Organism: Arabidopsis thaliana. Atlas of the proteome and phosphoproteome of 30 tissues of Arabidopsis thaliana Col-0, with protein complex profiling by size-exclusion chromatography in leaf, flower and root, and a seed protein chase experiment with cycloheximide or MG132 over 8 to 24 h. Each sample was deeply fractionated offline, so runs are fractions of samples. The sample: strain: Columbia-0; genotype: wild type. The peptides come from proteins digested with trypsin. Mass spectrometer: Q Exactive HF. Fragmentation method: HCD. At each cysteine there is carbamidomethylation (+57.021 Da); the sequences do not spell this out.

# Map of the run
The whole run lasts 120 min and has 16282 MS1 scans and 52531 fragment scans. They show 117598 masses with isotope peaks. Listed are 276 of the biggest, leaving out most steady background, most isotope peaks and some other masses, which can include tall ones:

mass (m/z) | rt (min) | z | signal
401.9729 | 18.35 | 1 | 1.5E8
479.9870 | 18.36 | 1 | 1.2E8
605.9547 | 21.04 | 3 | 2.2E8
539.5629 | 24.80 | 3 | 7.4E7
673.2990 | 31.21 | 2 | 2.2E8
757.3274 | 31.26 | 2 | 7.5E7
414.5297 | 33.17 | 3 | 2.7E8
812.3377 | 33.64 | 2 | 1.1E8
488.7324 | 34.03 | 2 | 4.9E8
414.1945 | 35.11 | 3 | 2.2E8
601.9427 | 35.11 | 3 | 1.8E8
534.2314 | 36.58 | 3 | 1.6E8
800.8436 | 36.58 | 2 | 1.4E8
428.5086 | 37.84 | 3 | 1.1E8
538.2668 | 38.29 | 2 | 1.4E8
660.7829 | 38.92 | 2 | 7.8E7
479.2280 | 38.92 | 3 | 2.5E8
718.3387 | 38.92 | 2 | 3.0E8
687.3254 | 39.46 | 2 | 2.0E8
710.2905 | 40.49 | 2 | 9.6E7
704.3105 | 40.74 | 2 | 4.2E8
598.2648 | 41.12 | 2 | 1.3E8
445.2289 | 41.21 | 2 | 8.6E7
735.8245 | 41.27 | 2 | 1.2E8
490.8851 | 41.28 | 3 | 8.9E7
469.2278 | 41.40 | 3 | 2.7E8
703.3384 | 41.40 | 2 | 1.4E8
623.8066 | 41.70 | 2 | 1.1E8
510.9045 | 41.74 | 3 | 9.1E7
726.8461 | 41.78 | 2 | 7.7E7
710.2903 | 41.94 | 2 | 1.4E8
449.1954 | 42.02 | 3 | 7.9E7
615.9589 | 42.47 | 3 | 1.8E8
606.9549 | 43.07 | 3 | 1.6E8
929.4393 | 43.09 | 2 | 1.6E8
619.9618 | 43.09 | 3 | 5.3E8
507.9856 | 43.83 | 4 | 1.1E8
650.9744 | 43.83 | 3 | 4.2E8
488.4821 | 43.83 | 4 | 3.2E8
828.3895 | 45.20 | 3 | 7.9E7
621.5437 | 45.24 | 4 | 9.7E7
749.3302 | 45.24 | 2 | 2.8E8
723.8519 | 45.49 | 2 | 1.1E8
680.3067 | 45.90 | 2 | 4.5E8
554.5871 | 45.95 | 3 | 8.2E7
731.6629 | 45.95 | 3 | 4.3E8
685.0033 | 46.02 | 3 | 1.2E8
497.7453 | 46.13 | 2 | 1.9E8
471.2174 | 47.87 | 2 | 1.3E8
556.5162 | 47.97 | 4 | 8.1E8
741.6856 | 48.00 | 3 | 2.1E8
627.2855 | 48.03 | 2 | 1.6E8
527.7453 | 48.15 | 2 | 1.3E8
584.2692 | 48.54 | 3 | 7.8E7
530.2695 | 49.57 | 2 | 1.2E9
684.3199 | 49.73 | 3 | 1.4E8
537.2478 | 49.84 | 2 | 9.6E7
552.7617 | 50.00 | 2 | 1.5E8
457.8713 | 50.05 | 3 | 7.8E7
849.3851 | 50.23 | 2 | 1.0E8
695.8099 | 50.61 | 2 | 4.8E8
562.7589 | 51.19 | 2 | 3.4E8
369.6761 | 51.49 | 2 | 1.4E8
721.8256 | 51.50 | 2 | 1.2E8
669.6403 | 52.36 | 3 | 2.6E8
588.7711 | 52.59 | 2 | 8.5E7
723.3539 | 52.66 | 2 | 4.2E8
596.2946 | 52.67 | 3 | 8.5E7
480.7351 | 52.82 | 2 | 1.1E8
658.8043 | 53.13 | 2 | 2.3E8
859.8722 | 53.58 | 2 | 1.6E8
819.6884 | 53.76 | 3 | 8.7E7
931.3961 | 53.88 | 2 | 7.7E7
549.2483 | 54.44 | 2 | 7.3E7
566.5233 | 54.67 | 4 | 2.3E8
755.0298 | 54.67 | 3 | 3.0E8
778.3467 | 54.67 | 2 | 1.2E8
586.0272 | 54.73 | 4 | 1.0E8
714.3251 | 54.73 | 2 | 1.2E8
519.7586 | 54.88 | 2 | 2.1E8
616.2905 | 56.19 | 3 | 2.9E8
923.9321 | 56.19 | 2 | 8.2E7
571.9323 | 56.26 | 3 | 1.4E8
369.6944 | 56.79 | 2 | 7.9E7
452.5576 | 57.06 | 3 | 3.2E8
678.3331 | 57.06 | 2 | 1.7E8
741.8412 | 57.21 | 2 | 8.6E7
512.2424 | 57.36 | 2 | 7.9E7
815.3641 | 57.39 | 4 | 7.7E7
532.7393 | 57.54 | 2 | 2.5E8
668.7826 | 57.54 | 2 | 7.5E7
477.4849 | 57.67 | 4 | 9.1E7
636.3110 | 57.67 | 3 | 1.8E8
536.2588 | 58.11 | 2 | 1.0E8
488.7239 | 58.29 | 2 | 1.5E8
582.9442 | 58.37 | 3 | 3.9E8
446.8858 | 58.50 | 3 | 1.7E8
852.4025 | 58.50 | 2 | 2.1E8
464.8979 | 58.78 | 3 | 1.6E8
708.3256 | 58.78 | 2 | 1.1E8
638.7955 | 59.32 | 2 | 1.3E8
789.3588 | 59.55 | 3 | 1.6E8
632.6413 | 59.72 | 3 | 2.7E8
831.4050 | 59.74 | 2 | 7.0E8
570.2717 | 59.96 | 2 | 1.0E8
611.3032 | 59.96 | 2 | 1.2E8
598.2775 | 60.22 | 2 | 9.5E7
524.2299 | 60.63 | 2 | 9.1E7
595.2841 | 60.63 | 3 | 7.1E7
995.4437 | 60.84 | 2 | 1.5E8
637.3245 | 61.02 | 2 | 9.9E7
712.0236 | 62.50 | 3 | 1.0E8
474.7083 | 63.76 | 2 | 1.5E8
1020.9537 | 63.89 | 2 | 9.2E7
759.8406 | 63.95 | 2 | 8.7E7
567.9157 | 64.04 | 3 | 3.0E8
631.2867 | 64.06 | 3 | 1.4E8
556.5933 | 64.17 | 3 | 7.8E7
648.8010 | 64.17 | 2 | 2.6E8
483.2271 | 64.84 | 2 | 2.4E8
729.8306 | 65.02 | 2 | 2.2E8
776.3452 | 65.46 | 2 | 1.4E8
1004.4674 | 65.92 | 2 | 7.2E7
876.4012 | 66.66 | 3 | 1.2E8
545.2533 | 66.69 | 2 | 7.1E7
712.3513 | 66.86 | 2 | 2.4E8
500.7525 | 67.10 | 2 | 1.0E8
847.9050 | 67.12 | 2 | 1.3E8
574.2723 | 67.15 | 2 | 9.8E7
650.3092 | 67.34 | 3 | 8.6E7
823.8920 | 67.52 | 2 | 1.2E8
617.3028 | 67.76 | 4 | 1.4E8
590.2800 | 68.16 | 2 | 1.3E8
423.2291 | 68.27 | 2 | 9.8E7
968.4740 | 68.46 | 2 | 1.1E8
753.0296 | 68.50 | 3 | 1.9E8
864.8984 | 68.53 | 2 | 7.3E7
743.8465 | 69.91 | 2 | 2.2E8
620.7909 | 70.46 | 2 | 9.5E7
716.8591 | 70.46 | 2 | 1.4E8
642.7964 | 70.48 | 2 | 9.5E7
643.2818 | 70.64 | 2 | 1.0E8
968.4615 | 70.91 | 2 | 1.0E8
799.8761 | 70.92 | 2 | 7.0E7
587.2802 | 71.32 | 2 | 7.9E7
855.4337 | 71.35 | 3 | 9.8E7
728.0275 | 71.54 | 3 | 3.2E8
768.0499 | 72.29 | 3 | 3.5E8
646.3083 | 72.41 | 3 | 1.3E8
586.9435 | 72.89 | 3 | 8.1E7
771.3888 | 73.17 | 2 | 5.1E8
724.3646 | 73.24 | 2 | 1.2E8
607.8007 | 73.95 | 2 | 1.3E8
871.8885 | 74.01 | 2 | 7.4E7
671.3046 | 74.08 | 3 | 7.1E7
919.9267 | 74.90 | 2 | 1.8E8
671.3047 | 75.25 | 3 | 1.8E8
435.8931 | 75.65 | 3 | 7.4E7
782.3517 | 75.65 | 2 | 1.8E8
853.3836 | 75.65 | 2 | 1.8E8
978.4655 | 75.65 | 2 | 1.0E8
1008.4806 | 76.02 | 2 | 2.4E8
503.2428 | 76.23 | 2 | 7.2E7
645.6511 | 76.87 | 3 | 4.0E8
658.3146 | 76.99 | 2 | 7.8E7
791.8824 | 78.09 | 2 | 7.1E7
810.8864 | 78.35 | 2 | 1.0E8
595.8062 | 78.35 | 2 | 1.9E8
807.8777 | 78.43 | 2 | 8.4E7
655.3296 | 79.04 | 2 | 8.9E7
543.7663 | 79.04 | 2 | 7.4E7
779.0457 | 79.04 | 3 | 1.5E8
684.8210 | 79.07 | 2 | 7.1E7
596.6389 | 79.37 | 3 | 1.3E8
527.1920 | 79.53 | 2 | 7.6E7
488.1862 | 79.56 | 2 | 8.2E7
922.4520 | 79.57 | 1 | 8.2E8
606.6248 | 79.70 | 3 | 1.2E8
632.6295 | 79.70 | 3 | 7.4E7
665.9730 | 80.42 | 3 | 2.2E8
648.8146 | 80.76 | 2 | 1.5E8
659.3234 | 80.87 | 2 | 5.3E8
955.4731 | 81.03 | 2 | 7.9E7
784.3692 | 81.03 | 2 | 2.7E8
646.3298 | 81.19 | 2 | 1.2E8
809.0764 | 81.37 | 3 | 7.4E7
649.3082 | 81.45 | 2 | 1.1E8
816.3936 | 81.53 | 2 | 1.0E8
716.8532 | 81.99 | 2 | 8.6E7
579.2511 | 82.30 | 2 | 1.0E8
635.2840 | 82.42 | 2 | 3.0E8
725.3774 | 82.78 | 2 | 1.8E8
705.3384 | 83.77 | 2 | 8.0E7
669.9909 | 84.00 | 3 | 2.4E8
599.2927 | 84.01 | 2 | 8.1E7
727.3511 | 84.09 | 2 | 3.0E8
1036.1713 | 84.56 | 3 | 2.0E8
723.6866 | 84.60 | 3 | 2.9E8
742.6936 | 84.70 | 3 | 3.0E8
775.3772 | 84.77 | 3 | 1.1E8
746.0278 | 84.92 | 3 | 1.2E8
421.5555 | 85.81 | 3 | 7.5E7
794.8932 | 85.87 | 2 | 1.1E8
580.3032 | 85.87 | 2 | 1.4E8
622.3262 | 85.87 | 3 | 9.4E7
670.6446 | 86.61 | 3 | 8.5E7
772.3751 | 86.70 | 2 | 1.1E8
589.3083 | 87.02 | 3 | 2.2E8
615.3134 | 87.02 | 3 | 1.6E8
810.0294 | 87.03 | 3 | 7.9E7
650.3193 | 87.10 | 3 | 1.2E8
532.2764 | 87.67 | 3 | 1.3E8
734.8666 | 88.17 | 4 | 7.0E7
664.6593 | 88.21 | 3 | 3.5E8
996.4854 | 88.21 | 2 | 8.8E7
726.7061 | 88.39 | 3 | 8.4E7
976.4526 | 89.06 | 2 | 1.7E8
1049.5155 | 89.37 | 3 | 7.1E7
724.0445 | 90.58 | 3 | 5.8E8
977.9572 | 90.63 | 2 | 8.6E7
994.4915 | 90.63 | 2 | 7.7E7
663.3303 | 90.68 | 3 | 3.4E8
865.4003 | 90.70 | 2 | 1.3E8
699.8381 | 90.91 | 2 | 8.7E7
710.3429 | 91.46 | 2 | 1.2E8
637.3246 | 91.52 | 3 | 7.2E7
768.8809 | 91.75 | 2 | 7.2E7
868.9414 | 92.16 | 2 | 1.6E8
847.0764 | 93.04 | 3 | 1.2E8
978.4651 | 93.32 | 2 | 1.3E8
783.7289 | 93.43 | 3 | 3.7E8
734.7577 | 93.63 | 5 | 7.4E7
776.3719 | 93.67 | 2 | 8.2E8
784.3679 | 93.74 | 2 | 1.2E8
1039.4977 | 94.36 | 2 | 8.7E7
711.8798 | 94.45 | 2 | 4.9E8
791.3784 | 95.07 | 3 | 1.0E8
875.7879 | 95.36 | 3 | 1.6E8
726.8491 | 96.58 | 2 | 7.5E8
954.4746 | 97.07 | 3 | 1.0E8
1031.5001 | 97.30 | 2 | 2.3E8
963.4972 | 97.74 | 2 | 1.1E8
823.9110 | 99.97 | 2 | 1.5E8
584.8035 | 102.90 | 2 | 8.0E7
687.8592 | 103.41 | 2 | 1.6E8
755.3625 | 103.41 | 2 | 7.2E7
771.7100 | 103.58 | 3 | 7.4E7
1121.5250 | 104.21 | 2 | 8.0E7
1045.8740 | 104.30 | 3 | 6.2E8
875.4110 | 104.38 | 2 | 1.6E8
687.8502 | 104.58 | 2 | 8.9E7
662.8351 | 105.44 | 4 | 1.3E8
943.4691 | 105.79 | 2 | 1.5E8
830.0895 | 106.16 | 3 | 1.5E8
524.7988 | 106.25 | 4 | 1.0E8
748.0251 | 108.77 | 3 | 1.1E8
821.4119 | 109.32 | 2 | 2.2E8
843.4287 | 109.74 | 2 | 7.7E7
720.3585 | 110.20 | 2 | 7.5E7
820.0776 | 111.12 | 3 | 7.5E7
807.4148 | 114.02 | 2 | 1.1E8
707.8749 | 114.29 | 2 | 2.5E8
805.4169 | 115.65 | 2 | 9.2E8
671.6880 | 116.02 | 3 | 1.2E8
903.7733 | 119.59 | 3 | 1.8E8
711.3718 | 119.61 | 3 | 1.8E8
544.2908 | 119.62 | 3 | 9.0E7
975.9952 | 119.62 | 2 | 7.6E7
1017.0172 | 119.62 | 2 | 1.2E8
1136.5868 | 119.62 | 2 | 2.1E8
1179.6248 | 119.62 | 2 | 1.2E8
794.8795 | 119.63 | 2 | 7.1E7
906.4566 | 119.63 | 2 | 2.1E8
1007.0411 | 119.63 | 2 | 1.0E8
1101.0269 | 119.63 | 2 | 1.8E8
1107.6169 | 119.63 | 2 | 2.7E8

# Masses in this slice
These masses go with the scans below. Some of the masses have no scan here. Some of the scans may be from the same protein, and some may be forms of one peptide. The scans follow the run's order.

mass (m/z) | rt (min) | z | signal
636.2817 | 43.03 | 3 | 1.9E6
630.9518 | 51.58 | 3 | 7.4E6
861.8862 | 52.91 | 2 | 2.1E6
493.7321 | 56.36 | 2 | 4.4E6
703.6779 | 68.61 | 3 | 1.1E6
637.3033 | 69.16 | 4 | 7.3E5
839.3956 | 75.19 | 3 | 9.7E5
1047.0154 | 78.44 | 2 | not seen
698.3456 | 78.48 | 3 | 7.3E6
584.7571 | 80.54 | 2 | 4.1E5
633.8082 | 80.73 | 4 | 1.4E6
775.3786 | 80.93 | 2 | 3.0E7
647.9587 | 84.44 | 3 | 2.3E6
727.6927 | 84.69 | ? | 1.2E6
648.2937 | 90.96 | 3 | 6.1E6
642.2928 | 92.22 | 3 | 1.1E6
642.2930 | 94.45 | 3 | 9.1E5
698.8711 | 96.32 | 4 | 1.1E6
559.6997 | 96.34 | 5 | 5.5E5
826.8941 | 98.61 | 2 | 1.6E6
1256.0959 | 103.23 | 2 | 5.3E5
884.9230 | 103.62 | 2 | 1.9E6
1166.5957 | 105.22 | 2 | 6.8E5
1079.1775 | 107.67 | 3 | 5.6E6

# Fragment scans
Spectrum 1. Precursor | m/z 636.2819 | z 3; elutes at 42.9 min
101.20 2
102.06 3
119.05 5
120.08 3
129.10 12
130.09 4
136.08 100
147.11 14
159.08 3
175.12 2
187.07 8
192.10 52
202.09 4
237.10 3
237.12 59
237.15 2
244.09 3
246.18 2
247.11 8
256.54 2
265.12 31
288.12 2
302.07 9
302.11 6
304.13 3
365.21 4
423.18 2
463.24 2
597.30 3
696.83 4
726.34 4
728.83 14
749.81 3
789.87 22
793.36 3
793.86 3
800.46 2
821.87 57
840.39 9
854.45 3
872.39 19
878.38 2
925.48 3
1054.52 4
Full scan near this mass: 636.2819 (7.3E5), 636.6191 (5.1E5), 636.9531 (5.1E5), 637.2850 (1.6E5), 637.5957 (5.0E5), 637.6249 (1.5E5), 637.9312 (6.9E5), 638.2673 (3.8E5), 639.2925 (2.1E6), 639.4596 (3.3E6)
Fragment annotation: 102.06 (E immonium), 120.08 (F immonium), 129.10 (y1-H2O), 130.09 (y1-NH3), 136.08 (Y immonium), 147.11 (y1), 159.08 (int TG), 187.07 (int GE), 237.12 (a2), 244.09 (int GEG), 246.18 (y2), 247.11 (b2-H2O), 265.12 (b2), 288.12 (int TGE), 304.13 (b3-H2O), 463.24 (y8++), 597.30 (y5), 696.83 (y13-CH4SO++), 726.34 (y6), 728.83 (y13++), 789.87 (y15-CH4SO++), 793.36 (y14++), 793.86 (y14++ 13C), 821.87 (y15++), 840.39 (y16-CH4SO++), 854.45 (y7), 872.39 (y16++), 925.48 (y8), 1054.52 (y9)
Candidate: YTGEGESEEAKEGM(+15.99)FVK
Est. probability: 99%
Competing matches: none
Protein: Fructose-bisphosphate aldolase 1, chloroplastic (FBA1, Q9SJU4) (or a close relative)

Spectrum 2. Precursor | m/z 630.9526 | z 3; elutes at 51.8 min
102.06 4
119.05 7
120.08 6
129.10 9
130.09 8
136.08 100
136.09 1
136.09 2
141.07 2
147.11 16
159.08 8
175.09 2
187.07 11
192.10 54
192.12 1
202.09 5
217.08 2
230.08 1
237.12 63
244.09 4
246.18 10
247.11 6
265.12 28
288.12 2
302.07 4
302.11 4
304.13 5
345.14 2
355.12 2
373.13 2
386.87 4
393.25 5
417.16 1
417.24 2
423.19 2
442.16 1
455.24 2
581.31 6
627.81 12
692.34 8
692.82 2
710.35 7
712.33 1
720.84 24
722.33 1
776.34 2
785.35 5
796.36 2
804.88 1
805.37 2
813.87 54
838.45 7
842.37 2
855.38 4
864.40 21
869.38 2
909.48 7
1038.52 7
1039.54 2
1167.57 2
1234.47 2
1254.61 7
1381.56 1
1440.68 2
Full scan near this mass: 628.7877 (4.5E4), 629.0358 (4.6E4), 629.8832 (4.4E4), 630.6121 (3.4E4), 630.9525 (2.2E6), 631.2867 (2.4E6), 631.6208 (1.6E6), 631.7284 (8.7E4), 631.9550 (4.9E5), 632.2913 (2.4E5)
Against scan 1, the neutral mass is about 15.99 Da lighter. Recurring here: scan 1's b2, y1 and y2. Shifted by that mass, divided by the ion's charge: that scan's y5 to 581.31, y6 to 710.35, y7 to 838.45, y8 to 909.48, y8++ to 455.24.
Fragment annotation: 102.06 (E immonium), 120.08 (F immonium), 129.10 (y1-H2O), 130.09 (y1-NH3), 136.08 (Y immonium), 141.07 (int TG-H2O), 147.11 (y1), 159.08 (int TG), 187.07 (int GE), 217.08 (int ES), 237.12 (a2), 244.09 (int GEG), 246.18 (y2), 247.11 (b2-H2O), 265.12 (b2), 288.12 (int TGE), 304.13 (b3-H2O), 345.14 (int TGEG), 373.13 (int GEGE), 393.25 (y3), 417.16 (int SEEA), 455.24 (y8++), 581.31 (y5), 627.81 (y11++), 710.35 (y6), 720.84 (y13++), 776.34 (y14-H2O++), 785.35 (y14++), 805.37 (y15-NH3++), 813.87 (y15++), 838.45 (y7), 855.38 (y16-H2O++), 864.40 (y16++), 909.48 (y8), 1038.52 (y9), 1167.57 (y10), 1254.61 (y11), 1440.68 (y13)
Candidate: YTGEGESEEAKEGMFVK
Est. probability: 99%
Competing matches: none
Protein: Fructose-bisphosphate aldolase 1, chloroplastic (FBA1, Q9SJU4) (or a close relative)

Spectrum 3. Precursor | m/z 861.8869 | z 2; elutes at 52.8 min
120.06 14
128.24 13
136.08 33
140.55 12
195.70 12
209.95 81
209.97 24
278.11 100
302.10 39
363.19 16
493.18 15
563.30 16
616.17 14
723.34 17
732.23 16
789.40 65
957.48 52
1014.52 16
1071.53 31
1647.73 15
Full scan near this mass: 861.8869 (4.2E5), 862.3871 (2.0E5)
Fragment annotation: 136.08 (Y immonium), 278.11 (b2), 363.19 (y3), 563.30 (y5), 723.34 (y14++), 789.40 (y7), 957.48 (y9), 1014.52 (y10), 1071.53 (y11)
Candidate: YNMENGGPAPESITDK
Est. probability: 90%
Competing matches: none
Protein: Probable phosphoglucomutase, cytoplasmic 1 (At1g23190, O49299) (or a close relative)

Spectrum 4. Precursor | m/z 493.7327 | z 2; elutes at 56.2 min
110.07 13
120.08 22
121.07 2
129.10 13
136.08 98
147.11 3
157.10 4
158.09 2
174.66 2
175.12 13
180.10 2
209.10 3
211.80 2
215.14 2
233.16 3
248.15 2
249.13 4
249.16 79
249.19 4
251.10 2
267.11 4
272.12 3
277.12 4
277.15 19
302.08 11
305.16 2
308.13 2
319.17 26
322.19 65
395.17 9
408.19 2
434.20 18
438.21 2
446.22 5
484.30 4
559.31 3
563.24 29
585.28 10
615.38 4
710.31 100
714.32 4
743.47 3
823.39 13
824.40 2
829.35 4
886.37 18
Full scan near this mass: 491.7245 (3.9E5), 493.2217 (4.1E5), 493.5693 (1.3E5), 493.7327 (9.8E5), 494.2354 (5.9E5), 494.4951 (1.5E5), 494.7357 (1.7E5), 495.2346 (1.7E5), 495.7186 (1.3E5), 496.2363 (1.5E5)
Fragment annotation: 120.08 (F immonium), 136.08 (Y immonium), 158.09 (y1-NH3), 175.12 (y1), 249.16 (a2), 277.12 (int FE), 277.15 (b2), 319.17 (y3), 434.20 (y4), 563.24 (y5), 710.31 (y6), 823.39 (y7)
Candidate: YLFEDGSR
Est. probability: 99%
Competing matches: none
Protein: Probable phosphoglucomutase, cytoplasmic 1 (At1g23190, O49299) (or a close relative)

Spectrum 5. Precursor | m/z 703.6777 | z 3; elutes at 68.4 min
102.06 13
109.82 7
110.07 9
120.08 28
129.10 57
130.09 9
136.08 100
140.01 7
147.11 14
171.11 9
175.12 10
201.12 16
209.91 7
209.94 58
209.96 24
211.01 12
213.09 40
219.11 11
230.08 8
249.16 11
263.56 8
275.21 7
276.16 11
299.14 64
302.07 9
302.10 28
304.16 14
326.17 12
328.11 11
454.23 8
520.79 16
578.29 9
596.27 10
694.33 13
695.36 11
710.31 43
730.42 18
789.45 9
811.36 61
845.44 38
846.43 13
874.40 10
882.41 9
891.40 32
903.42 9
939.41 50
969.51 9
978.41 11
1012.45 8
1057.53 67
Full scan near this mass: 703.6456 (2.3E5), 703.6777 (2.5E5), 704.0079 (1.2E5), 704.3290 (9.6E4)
Fragment annotation: 102.06 (E immonium), 136.08 (Y immonium), 175.12 (y1), 304.16 (y2), 326.17 (int PDL), 328.11 (int DPD), 454.23 (int PDLQ), 596.27 (y4), 710.31 (y5), 730.42 (b6), 811.36 (y6), 845.44 (b7), 939.41 (y7), 1057.53 (b9)
Candidate: KLEM(+15.99)LVDPDLQTNYEER
Est. probability: 99%
Competing matches: none
Protein: Leucine-rich repeat and WD repeat-containing protein 1 (AT9943_LOCUS5251, A0A7G2E253)

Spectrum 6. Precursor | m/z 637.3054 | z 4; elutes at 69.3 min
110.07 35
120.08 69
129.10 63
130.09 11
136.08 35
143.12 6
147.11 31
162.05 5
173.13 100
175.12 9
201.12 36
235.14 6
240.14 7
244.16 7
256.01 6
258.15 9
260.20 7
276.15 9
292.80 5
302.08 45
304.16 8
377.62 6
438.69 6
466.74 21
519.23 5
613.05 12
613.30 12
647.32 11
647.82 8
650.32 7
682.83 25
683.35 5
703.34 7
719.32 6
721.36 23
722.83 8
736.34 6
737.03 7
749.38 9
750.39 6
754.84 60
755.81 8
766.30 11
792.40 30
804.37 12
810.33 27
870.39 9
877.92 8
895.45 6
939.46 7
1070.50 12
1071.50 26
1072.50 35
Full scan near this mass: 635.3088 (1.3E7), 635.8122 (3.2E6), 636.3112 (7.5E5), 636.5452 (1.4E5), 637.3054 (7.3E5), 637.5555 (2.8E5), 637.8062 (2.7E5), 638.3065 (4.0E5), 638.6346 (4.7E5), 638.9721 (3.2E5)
Fragment annotation: 110.07 (H immonium), 120.08 (F immonium), 175.12 (y1), 304.16 (y2), 613.30 (b17+++), 650.32 (b6), 719.32 (y11++), 721.36 (b7), 722.83 (y12-CH4SO++), 754.84 (y12++), 792.40 (b8), 804.37 (y13++), 810.33 (y6), 877.92 (y14++), 939.46 (b9)
Candidate: AQHEIAAAFVADRNELTEM(+15.99)EER
Est. probability: 90%
Competing matches: none
Protein: hypothetical protein (At5g63200, A0A178ULM2)

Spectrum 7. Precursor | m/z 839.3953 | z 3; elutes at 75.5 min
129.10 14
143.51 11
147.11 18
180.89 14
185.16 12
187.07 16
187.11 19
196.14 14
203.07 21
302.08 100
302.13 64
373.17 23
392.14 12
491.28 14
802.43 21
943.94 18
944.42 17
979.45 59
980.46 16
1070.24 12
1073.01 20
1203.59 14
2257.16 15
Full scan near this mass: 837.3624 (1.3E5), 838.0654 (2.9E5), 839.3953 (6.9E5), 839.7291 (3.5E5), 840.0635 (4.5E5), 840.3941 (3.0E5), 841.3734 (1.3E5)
Fragment annotation: 129.10 (y1-H2O), 147.11 (y1), 187.07 (int AD), 187.11 (int SV), 203.07 (b2), 302.13 (b3), 373.17 (b4), 392.14 (int DEF), 491.28 (y5), 802.43 (y8), 943.94 (y17++), 979.45 (y18++)
Candidate: SDVASVASADEFEYKDPVDGSISK
Est. probability: 90%
Competing matches: none
Protein: Probable phosphoglucomutase, cytoplasmic 1 (At1g23190, O49299)

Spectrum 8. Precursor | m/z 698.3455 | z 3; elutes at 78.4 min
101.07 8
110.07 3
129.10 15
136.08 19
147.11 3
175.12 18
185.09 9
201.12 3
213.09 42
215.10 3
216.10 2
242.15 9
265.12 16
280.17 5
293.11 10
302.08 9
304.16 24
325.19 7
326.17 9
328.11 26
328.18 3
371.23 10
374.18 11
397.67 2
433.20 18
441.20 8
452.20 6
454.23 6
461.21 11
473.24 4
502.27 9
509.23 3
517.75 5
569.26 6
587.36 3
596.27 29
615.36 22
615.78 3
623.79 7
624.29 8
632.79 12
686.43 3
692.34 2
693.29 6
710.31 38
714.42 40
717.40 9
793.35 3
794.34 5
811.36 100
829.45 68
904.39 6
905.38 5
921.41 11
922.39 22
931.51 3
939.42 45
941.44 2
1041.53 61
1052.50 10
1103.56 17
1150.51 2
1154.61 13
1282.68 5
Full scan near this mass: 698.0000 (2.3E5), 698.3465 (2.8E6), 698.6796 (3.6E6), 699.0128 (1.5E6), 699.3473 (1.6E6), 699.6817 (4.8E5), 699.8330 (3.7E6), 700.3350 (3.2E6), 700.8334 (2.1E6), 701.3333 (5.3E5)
Relative to scan 5, the neutral mass is about 16.00 Da lighter. Shared peaks include that scan's y1, y2, y4, y5, y6 and y7. Shifted by that mass: that scan's b6 to 714.42, b7 to 829.45, b9 to 1041.53.
Fragment annotation: 101.07 (Q immonium), 136.08 (Y immonium), 175.12 (y1), 185.09 (int DP-CO), 213.09 (int DP), 215.10 (int VD), 216.10 (int TN), 242.15 (int LQ), 265.12 (int YE-CO), 293.11 (int YE), 304.16 (y2), 326.17 (int PDL), 328.11 (int DPD), 328.18 (int LVD), 371.23 (b3), 374.18 (int LEM), 397.67 (y6-NH3++), 433.20 (y3), 441.20 (int DPDL), 454.23 (int PDLQ), 461.21 (y7-H2O++), 473.24 (int EMLV), 502.27 (b4), 517.75 (y8-H2O++), 587.36 (a5), 596.27 (y4), 615.36 (b5), 623.79 (y10-H2O++), 624.29 (y10-H2O++ 13C), 632.79 (y10++), 686.43 (a6), 692.34 (p-H2O+++), 710.31 (y5), 714.42 (b6), 793.35 (y6-H2O), 794.34 (y6-NH3), 811.36 (y6), 829.45 (b7), 921.41 (y7-H2O), 922.39 (y7-NH3), 939.42 (y7), 1041.53 (b9), 1052.50 (y8), 1150.51 (y9-NH3), 1154.61 (b10), 1282.68 (b11)
Candidate: KLEMLVDPDLQTNYEER
Est. probability: 99%
Competing matches: none
Protein: Leucine-rich repeat and WD repeat-containing protein 1 (AT9943_LOCUS5251, A0A7G2E253)

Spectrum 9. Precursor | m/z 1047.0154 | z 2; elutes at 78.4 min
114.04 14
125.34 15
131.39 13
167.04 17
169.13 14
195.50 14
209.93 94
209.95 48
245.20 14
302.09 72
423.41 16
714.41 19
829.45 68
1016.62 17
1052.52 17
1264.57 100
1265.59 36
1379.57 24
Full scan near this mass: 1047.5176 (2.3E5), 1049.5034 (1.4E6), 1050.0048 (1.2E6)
Fragment annotation: 714.41 (b6), 829.45 (b7), 1264.57 (y10)
Candidate: KLEMLVDPDLQTNYEER
Est. probability: 60%
Competing matches: another sequence or form 40%
Protein: Leucine-rich repeat and WD repeat-containing protein 1 (AT9943_LOCUS5251, A0A7G2E253), if the peptide is right

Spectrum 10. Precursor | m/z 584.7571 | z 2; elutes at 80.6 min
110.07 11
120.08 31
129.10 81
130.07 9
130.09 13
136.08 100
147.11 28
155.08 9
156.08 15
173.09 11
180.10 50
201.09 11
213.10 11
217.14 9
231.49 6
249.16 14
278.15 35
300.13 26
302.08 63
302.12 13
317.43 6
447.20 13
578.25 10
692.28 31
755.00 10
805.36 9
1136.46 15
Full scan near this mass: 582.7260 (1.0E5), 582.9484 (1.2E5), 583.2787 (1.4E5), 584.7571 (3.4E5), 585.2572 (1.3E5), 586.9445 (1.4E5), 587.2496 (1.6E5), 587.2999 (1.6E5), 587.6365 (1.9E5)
Fragment annotation: 110.07 (H immonium), 120.08 (F immonium), 136.08 (Y immonium), 156.08 (y1), 173.09 (a2), 201.09 (b2), 213.10 (y2), 300.13 (y3), 447.20 (y4), 692.28 (y6), 805.36 (y7)
Candidate: EAYLNMFSGH
Est. probability: 99%
Competing matches: none
Protein: Leucine-rich repeat and WD repeat-containing protein 1 (AT9943_LOCUS5251, A0A7G2E253)

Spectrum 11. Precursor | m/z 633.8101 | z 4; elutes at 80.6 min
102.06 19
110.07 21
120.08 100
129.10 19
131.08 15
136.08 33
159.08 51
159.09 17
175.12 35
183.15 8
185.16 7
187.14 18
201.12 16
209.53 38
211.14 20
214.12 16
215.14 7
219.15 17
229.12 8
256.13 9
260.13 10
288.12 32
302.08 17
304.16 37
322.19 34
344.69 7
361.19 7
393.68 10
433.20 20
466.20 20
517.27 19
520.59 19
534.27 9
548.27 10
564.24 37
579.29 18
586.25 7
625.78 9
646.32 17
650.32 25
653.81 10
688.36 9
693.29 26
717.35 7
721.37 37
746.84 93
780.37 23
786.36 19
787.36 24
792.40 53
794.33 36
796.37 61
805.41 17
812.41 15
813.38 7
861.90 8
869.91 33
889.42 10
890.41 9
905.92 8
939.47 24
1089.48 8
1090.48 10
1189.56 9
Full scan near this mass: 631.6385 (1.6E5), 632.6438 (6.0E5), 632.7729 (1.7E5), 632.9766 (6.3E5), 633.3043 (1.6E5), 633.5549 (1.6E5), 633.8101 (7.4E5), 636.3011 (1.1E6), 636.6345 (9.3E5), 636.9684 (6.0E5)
Fragment annotation: 102.06 (E immonium), 110.07 (H immonium), 120.08 (F immonium), 175.12 (y1), 187.14 (int LT-CO), 214.12 (int AAA), 215.14 (int LT), 304.16 (y2), 361.19 (b7++), 433.20 (y3), 466.20 (b4), 564.24 (y4), 579.29 (b5), 650.32 (b6), 653.81 (y10++), 693.29 (y5), 721.37 (b7), 746.84 (y12++), 792.40 (b8), 794.33 (y6), 796.37 (y13++), 812.41 (b15++), 869.91 (y14++), 889.42 (y7-H2O), 939.47 (b9)
Candidate: AQHEIAAAFVADRNELTEMEER with an M+2 precursor
Est. probability: 99%
Competing matches: none
Protein: hypothetical protein (At5g63200, A0A178ULM2)

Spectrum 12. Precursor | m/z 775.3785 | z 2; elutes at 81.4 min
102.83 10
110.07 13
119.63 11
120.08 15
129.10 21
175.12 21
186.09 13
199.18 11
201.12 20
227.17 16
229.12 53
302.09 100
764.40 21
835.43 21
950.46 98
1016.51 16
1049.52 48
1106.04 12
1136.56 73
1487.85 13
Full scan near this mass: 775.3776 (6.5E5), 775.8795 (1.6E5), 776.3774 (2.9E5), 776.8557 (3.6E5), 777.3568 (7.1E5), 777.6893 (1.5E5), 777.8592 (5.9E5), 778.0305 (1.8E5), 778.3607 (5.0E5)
Fragment annotation: 120.08 (F immonium), 175.12 (y1), 186.09 (int GQ), 201.12 (a2), 229.12 (b2), 764.40 (y6), 835.43 (y7), 950.46 (y8), 1049.52 (y9), 1136.56 (y10)
Candidate: LDGQSVDAAELFER
Est. probability: 99%
Competing matches: none
Protein: DnaJ protein P58IPK homolog (P58IPK, Q9LYW9)

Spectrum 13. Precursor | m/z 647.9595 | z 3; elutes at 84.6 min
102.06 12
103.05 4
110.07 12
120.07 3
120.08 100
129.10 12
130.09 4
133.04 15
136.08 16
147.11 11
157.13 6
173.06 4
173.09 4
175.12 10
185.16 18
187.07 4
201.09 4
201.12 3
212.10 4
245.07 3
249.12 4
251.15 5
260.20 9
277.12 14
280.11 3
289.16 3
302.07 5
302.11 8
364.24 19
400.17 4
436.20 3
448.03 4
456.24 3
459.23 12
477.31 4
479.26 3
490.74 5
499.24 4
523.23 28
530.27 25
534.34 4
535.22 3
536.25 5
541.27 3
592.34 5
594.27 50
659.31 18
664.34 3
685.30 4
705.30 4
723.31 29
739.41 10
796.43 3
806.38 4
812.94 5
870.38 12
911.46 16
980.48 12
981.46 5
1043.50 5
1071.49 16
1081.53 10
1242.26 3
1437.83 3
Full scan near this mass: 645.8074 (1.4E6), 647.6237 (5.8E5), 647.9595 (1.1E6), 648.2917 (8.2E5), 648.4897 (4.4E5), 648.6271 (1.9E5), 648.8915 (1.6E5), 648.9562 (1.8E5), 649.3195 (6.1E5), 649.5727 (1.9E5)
Fragment annotation: 102.06 (E immonium), 110.07 (H immonium), 120.08 (F immonium), 133.04 (C(cam) immonium), 173.06 (int GD), 173.09 (int EA-CO), 175.12 (y1), 201.09 (int EA), 249.12 (int FE-CO), 251.15 (int LH), 277.12 (int FE), 289.16 (y2), 364.24 (b3), 436.20 (y3), 456.24 (b8++), 459.23 (y4-CH4SO), 477.31 (b4), 479.26 (int LHID), 523.23 (y4), 536.25 (b9++), 592.34 (b5), 594.27 (y5), 659.31 (y6-CH4SO), 705.30 (y6-H2O), 723.31 (y6), 739.41 (b6), 796.43 (b7), 870.38 (y7), 911.46 (b8), 1043.50 (a9), 1071.49 (b9)
Candidate: ILHIDFGDCFEASM(+15.99)NR with an M+1 precursor
Est. probability: 99%
Competing matches: none
Protein: Serine/threonine-protein kinase TOR (TOR, Q9FR53)

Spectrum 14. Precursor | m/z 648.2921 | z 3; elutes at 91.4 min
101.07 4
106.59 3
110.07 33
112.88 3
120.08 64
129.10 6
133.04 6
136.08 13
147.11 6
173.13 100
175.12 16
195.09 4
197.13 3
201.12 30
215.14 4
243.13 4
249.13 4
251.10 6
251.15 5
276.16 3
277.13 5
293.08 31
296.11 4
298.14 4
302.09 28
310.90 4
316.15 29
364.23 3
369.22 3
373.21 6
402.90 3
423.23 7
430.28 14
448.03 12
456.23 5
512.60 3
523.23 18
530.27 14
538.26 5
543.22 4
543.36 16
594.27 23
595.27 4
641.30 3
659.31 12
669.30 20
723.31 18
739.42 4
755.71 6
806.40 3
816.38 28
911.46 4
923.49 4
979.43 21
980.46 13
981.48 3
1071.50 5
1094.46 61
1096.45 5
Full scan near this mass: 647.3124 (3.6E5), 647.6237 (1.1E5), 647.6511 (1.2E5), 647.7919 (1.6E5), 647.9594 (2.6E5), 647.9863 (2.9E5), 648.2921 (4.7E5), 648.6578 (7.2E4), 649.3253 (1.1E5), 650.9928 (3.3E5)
Fragment annotation: 110.07 (H immonium), 120.08 (F immonium), 133.04 (C(cam) immonium), 175.12 (y1), 364.23 (b3), 456.23 (b8++), 523.23 (y4), 530.27 (y5-CH4SO), 594.27 (y5), 659.31 (y6-CH4SO), 723.31 (y6), 739.42 (b6), 911.46 (b8), 1071.50 (b9)
Candidate: ILHIDFGDCFEASM(+15.99)NR with an M+2 precursor
Est. probability: 99%
Competing matches: none
Protein: Serine/threonine-protein kinase TOR (TOR, Q9FR53)

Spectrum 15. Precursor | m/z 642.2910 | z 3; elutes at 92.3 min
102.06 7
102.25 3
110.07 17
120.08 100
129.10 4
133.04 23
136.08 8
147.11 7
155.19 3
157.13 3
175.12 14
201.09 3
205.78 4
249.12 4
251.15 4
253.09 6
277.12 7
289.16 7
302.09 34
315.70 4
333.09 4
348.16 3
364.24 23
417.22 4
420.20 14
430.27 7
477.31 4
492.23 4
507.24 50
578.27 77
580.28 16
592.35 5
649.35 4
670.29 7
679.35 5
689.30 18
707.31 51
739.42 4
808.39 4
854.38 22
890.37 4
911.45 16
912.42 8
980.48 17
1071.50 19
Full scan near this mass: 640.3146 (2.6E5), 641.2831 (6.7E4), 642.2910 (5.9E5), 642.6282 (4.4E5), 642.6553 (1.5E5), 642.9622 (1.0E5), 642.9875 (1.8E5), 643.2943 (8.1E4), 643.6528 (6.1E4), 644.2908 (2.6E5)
Fragment annotation: 102.06 (E immonium), 110.07 (H immonium), 120.08 (F immonium), 133.04 (C(cam) immonium), 175.12 (y1), 201.09 (int EA), 249.12 (int FE-CO), 251.15 (int LH), 277.12 (int FE), 289.16 (y2), 333.09 (int GDC), 364.24 (b3), 420.20 (y3), 477.31 (b4), 507.24 (y4), 578.27 (y5), 592.35 (b5), 689.30 (y6-H2O), 707.31 (y6), 739.42 (b6), 854.38 (y7), 911.45 (b8), 1071.50 (b9)
Candidate: ILHIDFGDCFEASMNR
Est. probability: 99%
Competing matches: none
Protein: Serine/threonine-protein kinase TOR (TOR, Q9FR53)

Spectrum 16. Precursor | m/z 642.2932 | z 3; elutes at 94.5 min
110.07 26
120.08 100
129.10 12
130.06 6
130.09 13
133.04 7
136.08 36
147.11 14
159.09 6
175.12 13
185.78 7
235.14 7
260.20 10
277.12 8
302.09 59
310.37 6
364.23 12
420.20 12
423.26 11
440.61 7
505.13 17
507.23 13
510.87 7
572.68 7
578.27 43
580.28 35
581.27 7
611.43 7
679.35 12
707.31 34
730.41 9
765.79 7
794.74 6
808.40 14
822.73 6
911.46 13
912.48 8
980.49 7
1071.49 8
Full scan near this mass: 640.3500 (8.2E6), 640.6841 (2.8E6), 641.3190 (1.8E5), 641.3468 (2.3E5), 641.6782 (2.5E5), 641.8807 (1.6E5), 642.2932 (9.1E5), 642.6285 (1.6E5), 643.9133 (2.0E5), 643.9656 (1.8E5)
The same precursor as scan 15, but 2 min later. The peaks in common include scan 15's b3, b8, b9, y1, y3, y4, y5 and y6.
Fragment annotation: 110.07 (H immonium), 120.08 (F immonium), 133.04 (C(cam) immonium), 175.12 (y1), 277.12 (int FE), 364.23 (b3), 420.20 (y3), 507.23 (y4), 578.27 (y5), 707.31 (y6), 911.46 (b8), 1071.49 (b9)
Candidate: ILHIDFGDCFEASMNR
Est. probability: 99%
Competing matches: none
Protein: Serine/threonine-protein kinase TOR (TOR, Q9FR53)

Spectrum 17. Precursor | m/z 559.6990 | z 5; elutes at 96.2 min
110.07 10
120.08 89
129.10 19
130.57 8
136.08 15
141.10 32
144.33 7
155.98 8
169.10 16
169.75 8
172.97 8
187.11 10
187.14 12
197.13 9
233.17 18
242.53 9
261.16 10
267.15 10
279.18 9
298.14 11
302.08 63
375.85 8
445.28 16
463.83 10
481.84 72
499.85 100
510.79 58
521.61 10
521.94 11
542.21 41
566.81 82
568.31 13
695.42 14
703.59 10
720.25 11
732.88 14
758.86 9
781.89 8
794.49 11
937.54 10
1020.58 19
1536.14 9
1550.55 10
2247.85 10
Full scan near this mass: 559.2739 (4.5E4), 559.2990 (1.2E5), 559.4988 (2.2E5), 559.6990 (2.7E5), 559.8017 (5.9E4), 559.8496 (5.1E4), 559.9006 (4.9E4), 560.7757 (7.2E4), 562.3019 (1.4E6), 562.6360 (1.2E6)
Fragment annotation: 110.07 (H immonium), 120.08 (F immonium), 129.10 (y1-H2O), 298.14 (int PAE), 445.28 (y4), 510.79 (y9++), 542.21 (int PAEED), 566.81 (b9++), 568.31 (y10++), 695.42 (y6), 732.88 (y13++), 794.49 (y7), 1020.58 (y9)
Candidate: RKPLDIFFDVPAEEDPEVHLGQLK with an M+2 precursor
Est. probability: 90%
Competing matches: none
Protein: Leucine-rich repeat and WD repeat-containing protein 1 (AT9943_LOCUS5251, A0A7G2E253)

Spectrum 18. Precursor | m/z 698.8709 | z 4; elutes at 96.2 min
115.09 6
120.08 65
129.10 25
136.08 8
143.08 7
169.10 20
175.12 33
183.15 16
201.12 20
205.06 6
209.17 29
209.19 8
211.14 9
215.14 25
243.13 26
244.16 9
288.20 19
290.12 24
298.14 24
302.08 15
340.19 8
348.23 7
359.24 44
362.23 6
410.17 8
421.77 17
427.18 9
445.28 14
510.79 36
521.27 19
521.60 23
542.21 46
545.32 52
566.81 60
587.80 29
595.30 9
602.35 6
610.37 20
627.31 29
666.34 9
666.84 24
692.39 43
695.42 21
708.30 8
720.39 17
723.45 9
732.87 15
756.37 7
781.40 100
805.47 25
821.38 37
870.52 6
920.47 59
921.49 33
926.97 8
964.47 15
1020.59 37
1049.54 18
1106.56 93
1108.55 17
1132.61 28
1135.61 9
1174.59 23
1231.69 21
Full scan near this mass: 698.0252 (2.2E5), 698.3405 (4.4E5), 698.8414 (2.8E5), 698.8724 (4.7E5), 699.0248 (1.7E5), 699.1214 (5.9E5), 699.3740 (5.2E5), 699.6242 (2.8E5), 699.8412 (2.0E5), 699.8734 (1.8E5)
Fragment annotation: 120.08 (F immonium), 129.10 (y1-H2O), 298.14 (int PAE), 362.23 (b6++), 410.17 (int FFD), 427.18 (int PAEE), 445.28 (y4), 510.79 (y9++), 521.27 (y14+++), 521.60 (y14+++ 13C), 542.21 (int PAEED), 566.81 (b9++), 610.37 (b5), 695.42 (y6), 723.45 (b6), 732.87 (y13++), 781.40 (y14++), 870.52 (b7), 926.97 (b16-NH3++), 1020.59 (y9), 1049.54 (b18++), 1132.61 (b9), 1135.61 (y10), 1174.59 (b20++), 1231.69 (b10)
Candidate: RKPLDIFFDVPAEEDPEVHLGQLK
Est. probability: 90%
Competing matches: none
Protein: Leucine-rich repeat and WD repeat-containing protein 1 (AT9943_LOCUS5251, A0A7G2E253)

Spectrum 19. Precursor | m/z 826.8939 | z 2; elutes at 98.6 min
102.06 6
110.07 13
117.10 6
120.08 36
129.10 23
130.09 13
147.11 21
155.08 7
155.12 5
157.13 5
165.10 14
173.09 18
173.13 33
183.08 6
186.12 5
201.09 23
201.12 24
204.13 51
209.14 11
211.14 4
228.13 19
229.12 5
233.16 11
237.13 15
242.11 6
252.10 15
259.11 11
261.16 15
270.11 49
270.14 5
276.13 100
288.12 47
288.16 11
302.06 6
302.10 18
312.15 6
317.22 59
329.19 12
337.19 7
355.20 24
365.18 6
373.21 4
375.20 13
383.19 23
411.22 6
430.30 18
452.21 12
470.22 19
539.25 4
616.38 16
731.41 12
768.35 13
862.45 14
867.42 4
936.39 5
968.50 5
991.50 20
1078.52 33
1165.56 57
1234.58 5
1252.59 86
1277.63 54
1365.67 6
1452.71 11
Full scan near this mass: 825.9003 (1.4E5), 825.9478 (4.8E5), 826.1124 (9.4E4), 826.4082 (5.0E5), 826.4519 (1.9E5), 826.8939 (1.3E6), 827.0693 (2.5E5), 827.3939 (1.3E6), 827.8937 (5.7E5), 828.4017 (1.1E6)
Fragment annotation: 102.06 (a1), 129.10 (y1-H2O), 130.09 (y1-NH3), 147.11 (y1), 173.09 (a2), 173.13 (int SL-CO), 183.08 (b2-H2O), 186.12 (y2-H2O), 201.09 (b2), 201.12 (int SL), 204.13 (y2), 270.11 (b3-H2O), 288.12 (b3), 288.16 (int SLS), 317.22 (y3), 383.19 (b4-H2O), 430.30 (y4), 470.22 (b5-H2O), 616.38 (y5), 731.41 (y6), 862.45 (y7), 991.50 (y8), 1078.52 (y9), 1165.56 (y10), 1234.58 (y11-H2O), 1252.59 (y11), 1365.67 (y12), 1452.71 (y13)
Candidate: EASLSSSEMDWILGK
Est. probability: 99%
Competing matches: none
Protein: Amidohydrolase-related domain-containing protein (C24_LOCUS9834, A0A5S9X4F0)

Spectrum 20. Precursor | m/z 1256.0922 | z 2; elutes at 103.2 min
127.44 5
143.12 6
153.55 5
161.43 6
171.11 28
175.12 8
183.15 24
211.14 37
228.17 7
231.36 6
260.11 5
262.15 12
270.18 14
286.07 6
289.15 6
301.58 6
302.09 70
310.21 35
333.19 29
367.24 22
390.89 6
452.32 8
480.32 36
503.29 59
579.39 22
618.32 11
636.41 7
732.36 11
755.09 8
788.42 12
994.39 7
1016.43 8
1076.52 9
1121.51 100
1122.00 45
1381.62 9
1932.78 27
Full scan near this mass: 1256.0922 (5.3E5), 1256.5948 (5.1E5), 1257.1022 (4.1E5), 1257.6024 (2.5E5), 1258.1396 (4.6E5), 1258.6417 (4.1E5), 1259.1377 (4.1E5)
Fragment annotation: 143.12 (a2), 171.11 (b2), 175.12 (y1), 183.15 (int PL-CO), 211.14 (int PL), 262.15 (y2), 270.18 (b3), 310.21 (int LVP), 333.19 (y3), 367.24 (b4), 480.32 (b5), 503.29 (y5), 579.39 (b6), 618.32 (y6), 636.41 (b7), 788.42 (y8), 1016.43 (y18++), 1076.52 (y10), 1121.51 (y20++), 1381.62 (y12), 1932.78 (y17)
Candidate: GLVPLVGSYDESW(+31.99)CQGLDGLASR
Est. probability: 85%
Competing matches: another sequence or form 15%
Protein: Fructose-bisphosphate aldolase 1, chloroplastic (FBA1, Q9SJU4)

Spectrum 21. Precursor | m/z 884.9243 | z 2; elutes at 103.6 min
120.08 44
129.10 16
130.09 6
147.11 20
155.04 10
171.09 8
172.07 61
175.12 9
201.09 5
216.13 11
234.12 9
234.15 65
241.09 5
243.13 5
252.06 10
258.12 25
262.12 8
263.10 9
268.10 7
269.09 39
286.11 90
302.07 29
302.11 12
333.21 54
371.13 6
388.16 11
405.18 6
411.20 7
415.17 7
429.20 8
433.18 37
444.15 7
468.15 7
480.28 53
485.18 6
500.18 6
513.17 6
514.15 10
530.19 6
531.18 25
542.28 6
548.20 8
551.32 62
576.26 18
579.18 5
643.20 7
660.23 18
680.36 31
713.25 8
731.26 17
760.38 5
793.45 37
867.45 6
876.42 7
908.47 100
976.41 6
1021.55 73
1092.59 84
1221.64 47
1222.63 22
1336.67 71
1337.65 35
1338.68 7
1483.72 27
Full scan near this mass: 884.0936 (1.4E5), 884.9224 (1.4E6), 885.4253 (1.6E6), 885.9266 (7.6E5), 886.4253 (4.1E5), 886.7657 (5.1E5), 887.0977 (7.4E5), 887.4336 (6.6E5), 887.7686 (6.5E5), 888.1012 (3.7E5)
Fragment annotation: 120.08 (F immonium), 129.10 (y1-H2O), 130.09 (y1-NH3), 147.11 (y1), 155.04 (b2-NH3), 172.07 (b2), 201.09 (int EA), 216.13 (y2-H2O), 234.12 (int NF-CO), 234.15 (y2), 243.13 (int LE), 258.12 (a3), 262.12 (int NF), 263.10 (int FD), 268.10 (b3-H2O), 269.09 (b3-NH3), 286.11 (b3), 333.21 (y3), 405.18 (a4), 415.17 (b4-H2O), 429.20 (int DEAL), 433.18 (b4), 480.28 (y4), 530.19 (b5-H2O), 531.18 (b5-NH3), 548.20 (b5), 551.32 (y5), 660.23 (b6-NH3), 680.36 (y6), 731.26 (b7-NH3), 793.45 (y7), 876.42 (p-NH3++), 908.47 (y8), 976.41 (b9), 1021.55 (y9), 1092.59 (y10), 1221.64 (y11), 1336.67 (y12), 1483.72 (y13)
Candidate: NGNFDEALDLEAFVSK
Est. probability: 99%
Competing matches: none
Protein: Conserved oligomeric Golgi complex subunit 8 (COG8, Q84K25)

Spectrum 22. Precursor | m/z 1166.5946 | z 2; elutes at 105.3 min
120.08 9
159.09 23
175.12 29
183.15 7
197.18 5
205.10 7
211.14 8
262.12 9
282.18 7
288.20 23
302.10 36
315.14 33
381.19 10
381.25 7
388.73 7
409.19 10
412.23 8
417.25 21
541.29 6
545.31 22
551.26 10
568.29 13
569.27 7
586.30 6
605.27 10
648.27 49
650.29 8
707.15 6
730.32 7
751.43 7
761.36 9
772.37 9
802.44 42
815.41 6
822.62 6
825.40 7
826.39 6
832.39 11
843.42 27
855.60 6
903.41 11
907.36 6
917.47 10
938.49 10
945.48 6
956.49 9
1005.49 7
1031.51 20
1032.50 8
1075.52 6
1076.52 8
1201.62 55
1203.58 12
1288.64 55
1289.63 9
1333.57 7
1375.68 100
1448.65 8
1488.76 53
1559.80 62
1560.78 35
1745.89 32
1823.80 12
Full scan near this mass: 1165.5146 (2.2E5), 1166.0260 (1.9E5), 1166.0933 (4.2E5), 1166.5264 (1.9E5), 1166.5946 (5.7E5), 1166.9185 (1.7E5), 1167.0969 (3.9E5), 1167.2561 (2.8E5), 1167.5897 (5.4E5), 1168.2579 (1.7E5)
Fragment annotation: 159.09 (W immonium), 175.12 (y1), 288.20 (y2), 315.14 (int WQ), 417.25 (y3), 545.31 (y4), 568.29 (b5-H2O), 569.27 (b5-NH3), 586.30 (b5), 772.37 (b6), 802.44 (y7), 825.40 (b7-H2O), 826.39 (b7-NH3), 843.42 (b7), 917.47 (y8), 938.49 (b8-H2O), 956.49 (b8), 1031.51 (y9), 1201.62 (y11), 1288.64 (y12), 1375.68 (y13), 1488.76 (y14), 1559.80 (y15), 1745.89 (y16)
Candidate: LGTWQWALSSGLNDGSIQEIR with an M+1 precursor
Est. probability: 99%
Competing matches: none
Protein: Serine/threonine-protein kinase TOR (TOR, Q9FR53)

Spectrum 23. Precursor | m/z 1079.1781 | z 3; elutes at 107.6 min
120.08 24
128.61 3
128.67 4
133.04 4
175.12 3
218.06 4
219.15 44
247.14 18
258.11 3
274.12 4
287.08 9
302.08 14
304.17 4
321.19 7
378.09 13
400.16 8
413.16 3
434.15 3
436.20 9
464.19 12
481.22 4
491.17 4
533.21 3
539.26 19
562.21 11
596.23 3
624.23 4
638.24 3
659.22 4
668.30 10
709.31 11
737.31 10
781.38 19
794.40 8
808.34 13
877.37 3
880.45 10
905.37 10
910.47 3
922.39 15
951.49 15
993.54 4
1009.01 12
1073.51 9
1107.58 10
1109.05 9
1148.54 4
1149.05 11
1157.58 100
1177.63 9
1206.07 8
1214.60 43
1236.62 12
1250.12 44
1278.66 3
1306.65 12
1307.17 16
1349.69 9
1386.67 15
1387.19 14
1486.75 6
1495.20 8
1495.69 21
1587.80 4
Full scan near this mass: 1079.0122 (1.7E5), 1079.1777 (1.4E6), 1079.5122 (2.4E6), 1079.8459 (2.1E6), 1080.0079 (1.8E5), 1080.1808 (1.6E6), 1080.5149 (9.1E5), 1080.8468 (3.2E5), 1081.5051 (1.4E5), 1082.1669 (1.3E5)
Fragment annotation: 120.08 (F immonium), 133.04 (C(cam) immonium), 175.12 (y1), 218.06 (int GC), 219.15 (a2), 247.14 (b2), 274.12 (int CL), 304.17 (b3), 378.09 (int GCC), 413.16 (int PAED), 434.15 (int CCL), 436.20 (a4), 464.19 (b4), 491.17 (int GCCL), 539.26 (y4), 596.23 (a5), 624.23 (b5), 668.30 (y5), 737.31 (b6), 781.38 (y6), 794.40 (y13++), 808.34 (b7), 880.45 (y7), 905.37 (b8-NH3), 922.39 (b8), 951.49 (y17++), 993.54 (y8), 1009.01 (y18++), 1073.51 (y19++), 1107.58 (y9), 1109.05 (y20++), 1148.54 (y21-H2O++), 1149.05 (y21-NH3++), 1157.58 (y21++), 1206.07 (y22-NH3++), 1214.60 (y22++), 1236.62 (y10), 1250.12 (y23++), 1306.65 (y24++), 1349.69 (y11), 1386.67 (y25++), 1486.75 (y12), 1495.20 (y27++), 1495.69 (y27++ 13C), 1587.80 (y13)
Candidate: FVGCCLANPAEDGSGITHLENLVLESNYR
Est. probability: 99%
Competing matches: none
Protein: Amidohydrolase-related domain-containing protein (C24_LOCUS9834, A0A5S9X4F0)

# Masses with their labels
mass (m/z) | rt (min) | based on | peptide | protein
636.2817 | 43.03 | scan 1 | YTGEGESEEAKEGM(+15.99)FVK | FBA1 (or a close relative)
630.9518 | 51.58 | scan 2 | YTGEGESEEAKEGMFVK | FBA1 (or a close relative)
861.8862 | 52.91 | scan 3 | YNMENGGPAPESITDK | At1g23190 (or a close relative)
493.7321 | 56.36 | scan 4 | YLFEDGSR | At1g23190 (or a close relative)
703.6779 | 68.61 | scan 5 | KLEM(+15.99)LVDPDLQTNYEER | Leucine-rich repeat and WD repeat-containing protein 1 (A0A7G2E253)
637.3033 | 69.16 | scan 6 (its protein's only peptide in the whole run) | AQHEIAAAFVADRNELTEM(+15.99)EER | hypothetical protein (A0A178ULM2) (rests on one peptide)
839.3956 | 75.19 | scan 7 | SDVASVASADEFEYKDPVDGSISK | At1g23190
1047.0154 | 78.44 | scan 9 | KLEMLVDPDLQTNYEER (uncertain) | Leucine-rich repeat and WD repeat-containing protein 1 (A0A7G2E253), if the peptide is right
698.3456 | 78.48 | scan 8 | KLEMLVDPDLQTNYEER | Leucine-rich repeat and WD repeat-containing protein 1 (A0A7G2E253)
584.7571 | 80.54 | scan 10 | EAYLNMFSGH | Leucine-rich repeat and WD repeat-containing protein 1 (A0A7G2E253)
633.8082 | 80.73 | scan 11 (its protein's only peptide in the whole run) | AQHEIAAAFVADRNELTEMEER with an M+2 precursor | hypothetical protein (A0A178ULM2) (rests on one peptide)
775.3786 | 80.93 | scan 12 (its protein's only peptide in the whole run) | LDGQSVDAAELFER | P58IPK (rests on one peptide)
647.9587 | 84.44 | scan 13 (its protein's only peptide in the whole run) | ILHIDFGDCFEASM(+15.99)NR with an M+1 precursor | TOR (rests on one peptide)
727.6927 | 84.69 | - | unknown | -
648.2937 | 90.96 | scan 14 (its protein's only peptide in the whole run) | ILHIDFGDCFEASM(+15.99)NR with an M+2 precursor | TOR (rests on one peptide)
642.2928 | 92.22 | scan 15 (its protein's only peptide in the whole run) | ILHIDFGDCFEASMNR | TOR (rests on one peptide)
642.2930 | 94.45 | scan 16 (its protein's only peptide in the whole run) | ILHIDFGDCFEASMNR | TOR (rests on one peptide)
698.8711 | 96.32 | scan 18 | RKPLDIFFDVPAEEDPEVHLGQLK | Leucine-rich repeat and WD repeat-containing protein 1 (A0A7G2E253)
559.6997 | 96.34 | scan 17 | RKPLDIFFDVPAEEDPEVHLGQLK with an M+2 precursor | Leucine-rich repeat and WD repeat-containing protein 1 (A0A7G2E253)
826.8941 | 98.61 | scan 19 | EASLSSSEMDWILGK | Amidohydrolase-related domain-containing protein (A0A5S9X4F0)
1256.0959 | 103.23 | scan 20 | GLVPLVGSYDESW(+31.99)CQGLDGLASR | FBA1
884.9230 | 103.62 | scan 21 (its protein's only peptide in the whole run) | NGNFDEALDLEAFVSK | COG8 (rests on one peptide)
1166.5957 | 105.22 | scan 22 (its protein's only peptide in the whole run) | LGTWQWALSSGLNDGSIQEIR with an M+1 precursor | TOR (rests on one peptide)
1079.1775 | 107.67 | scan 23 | FVGCCLANPAEDGSGITHLENLVLESNYR | Amidohydrolase-related domain-containing protein (A0A5S9X4F0)

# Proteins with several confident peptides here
- Scans 1, 2 and 20: 2 peptides of Fructose-bisphosphate aldolase 1, chloroplastic (FBA1, Q9SJU4). These scans cover residues 151-173 and 379-395 of its 399 residues. 1 of the peptides could also come from a close relative.
- Scans 3, 4 and 7: 3 peptides of Probable phosphoglucomutase, cytoplasmic 1 (At1g23190, O49299). These scans cover residues 137-152, 484-507 and 513-520 of its 583 residues. 2 of the peptides could also come from a close relative.
- Scans 5, 8, 10, 17 and 18: 3 peptides of Leucine-rich repeat and WD repeat-containing protein 1 (AT9943_LOCUS5251, A0A7G2E253). These scans cover residues 265-288, 530-546 and 770-779 of its 990 residues. Scan 9 may belong here too.
- Scans 13, 14, 15, 16 and 22: 2 peptides of Serine/threonine-protein kinase TOR (TOR, Q9FR53). These scans cover residues 1719-1739 and 2262-2277 of its 2481 residues.
- Scans 19 and 23: 2 peptides of Amidohydrolase-related domain-containing protein (C24_LOCUS9834, A0A5S9X4F0). These scans cover residues 134-162 and 319-333 of its 346 residues.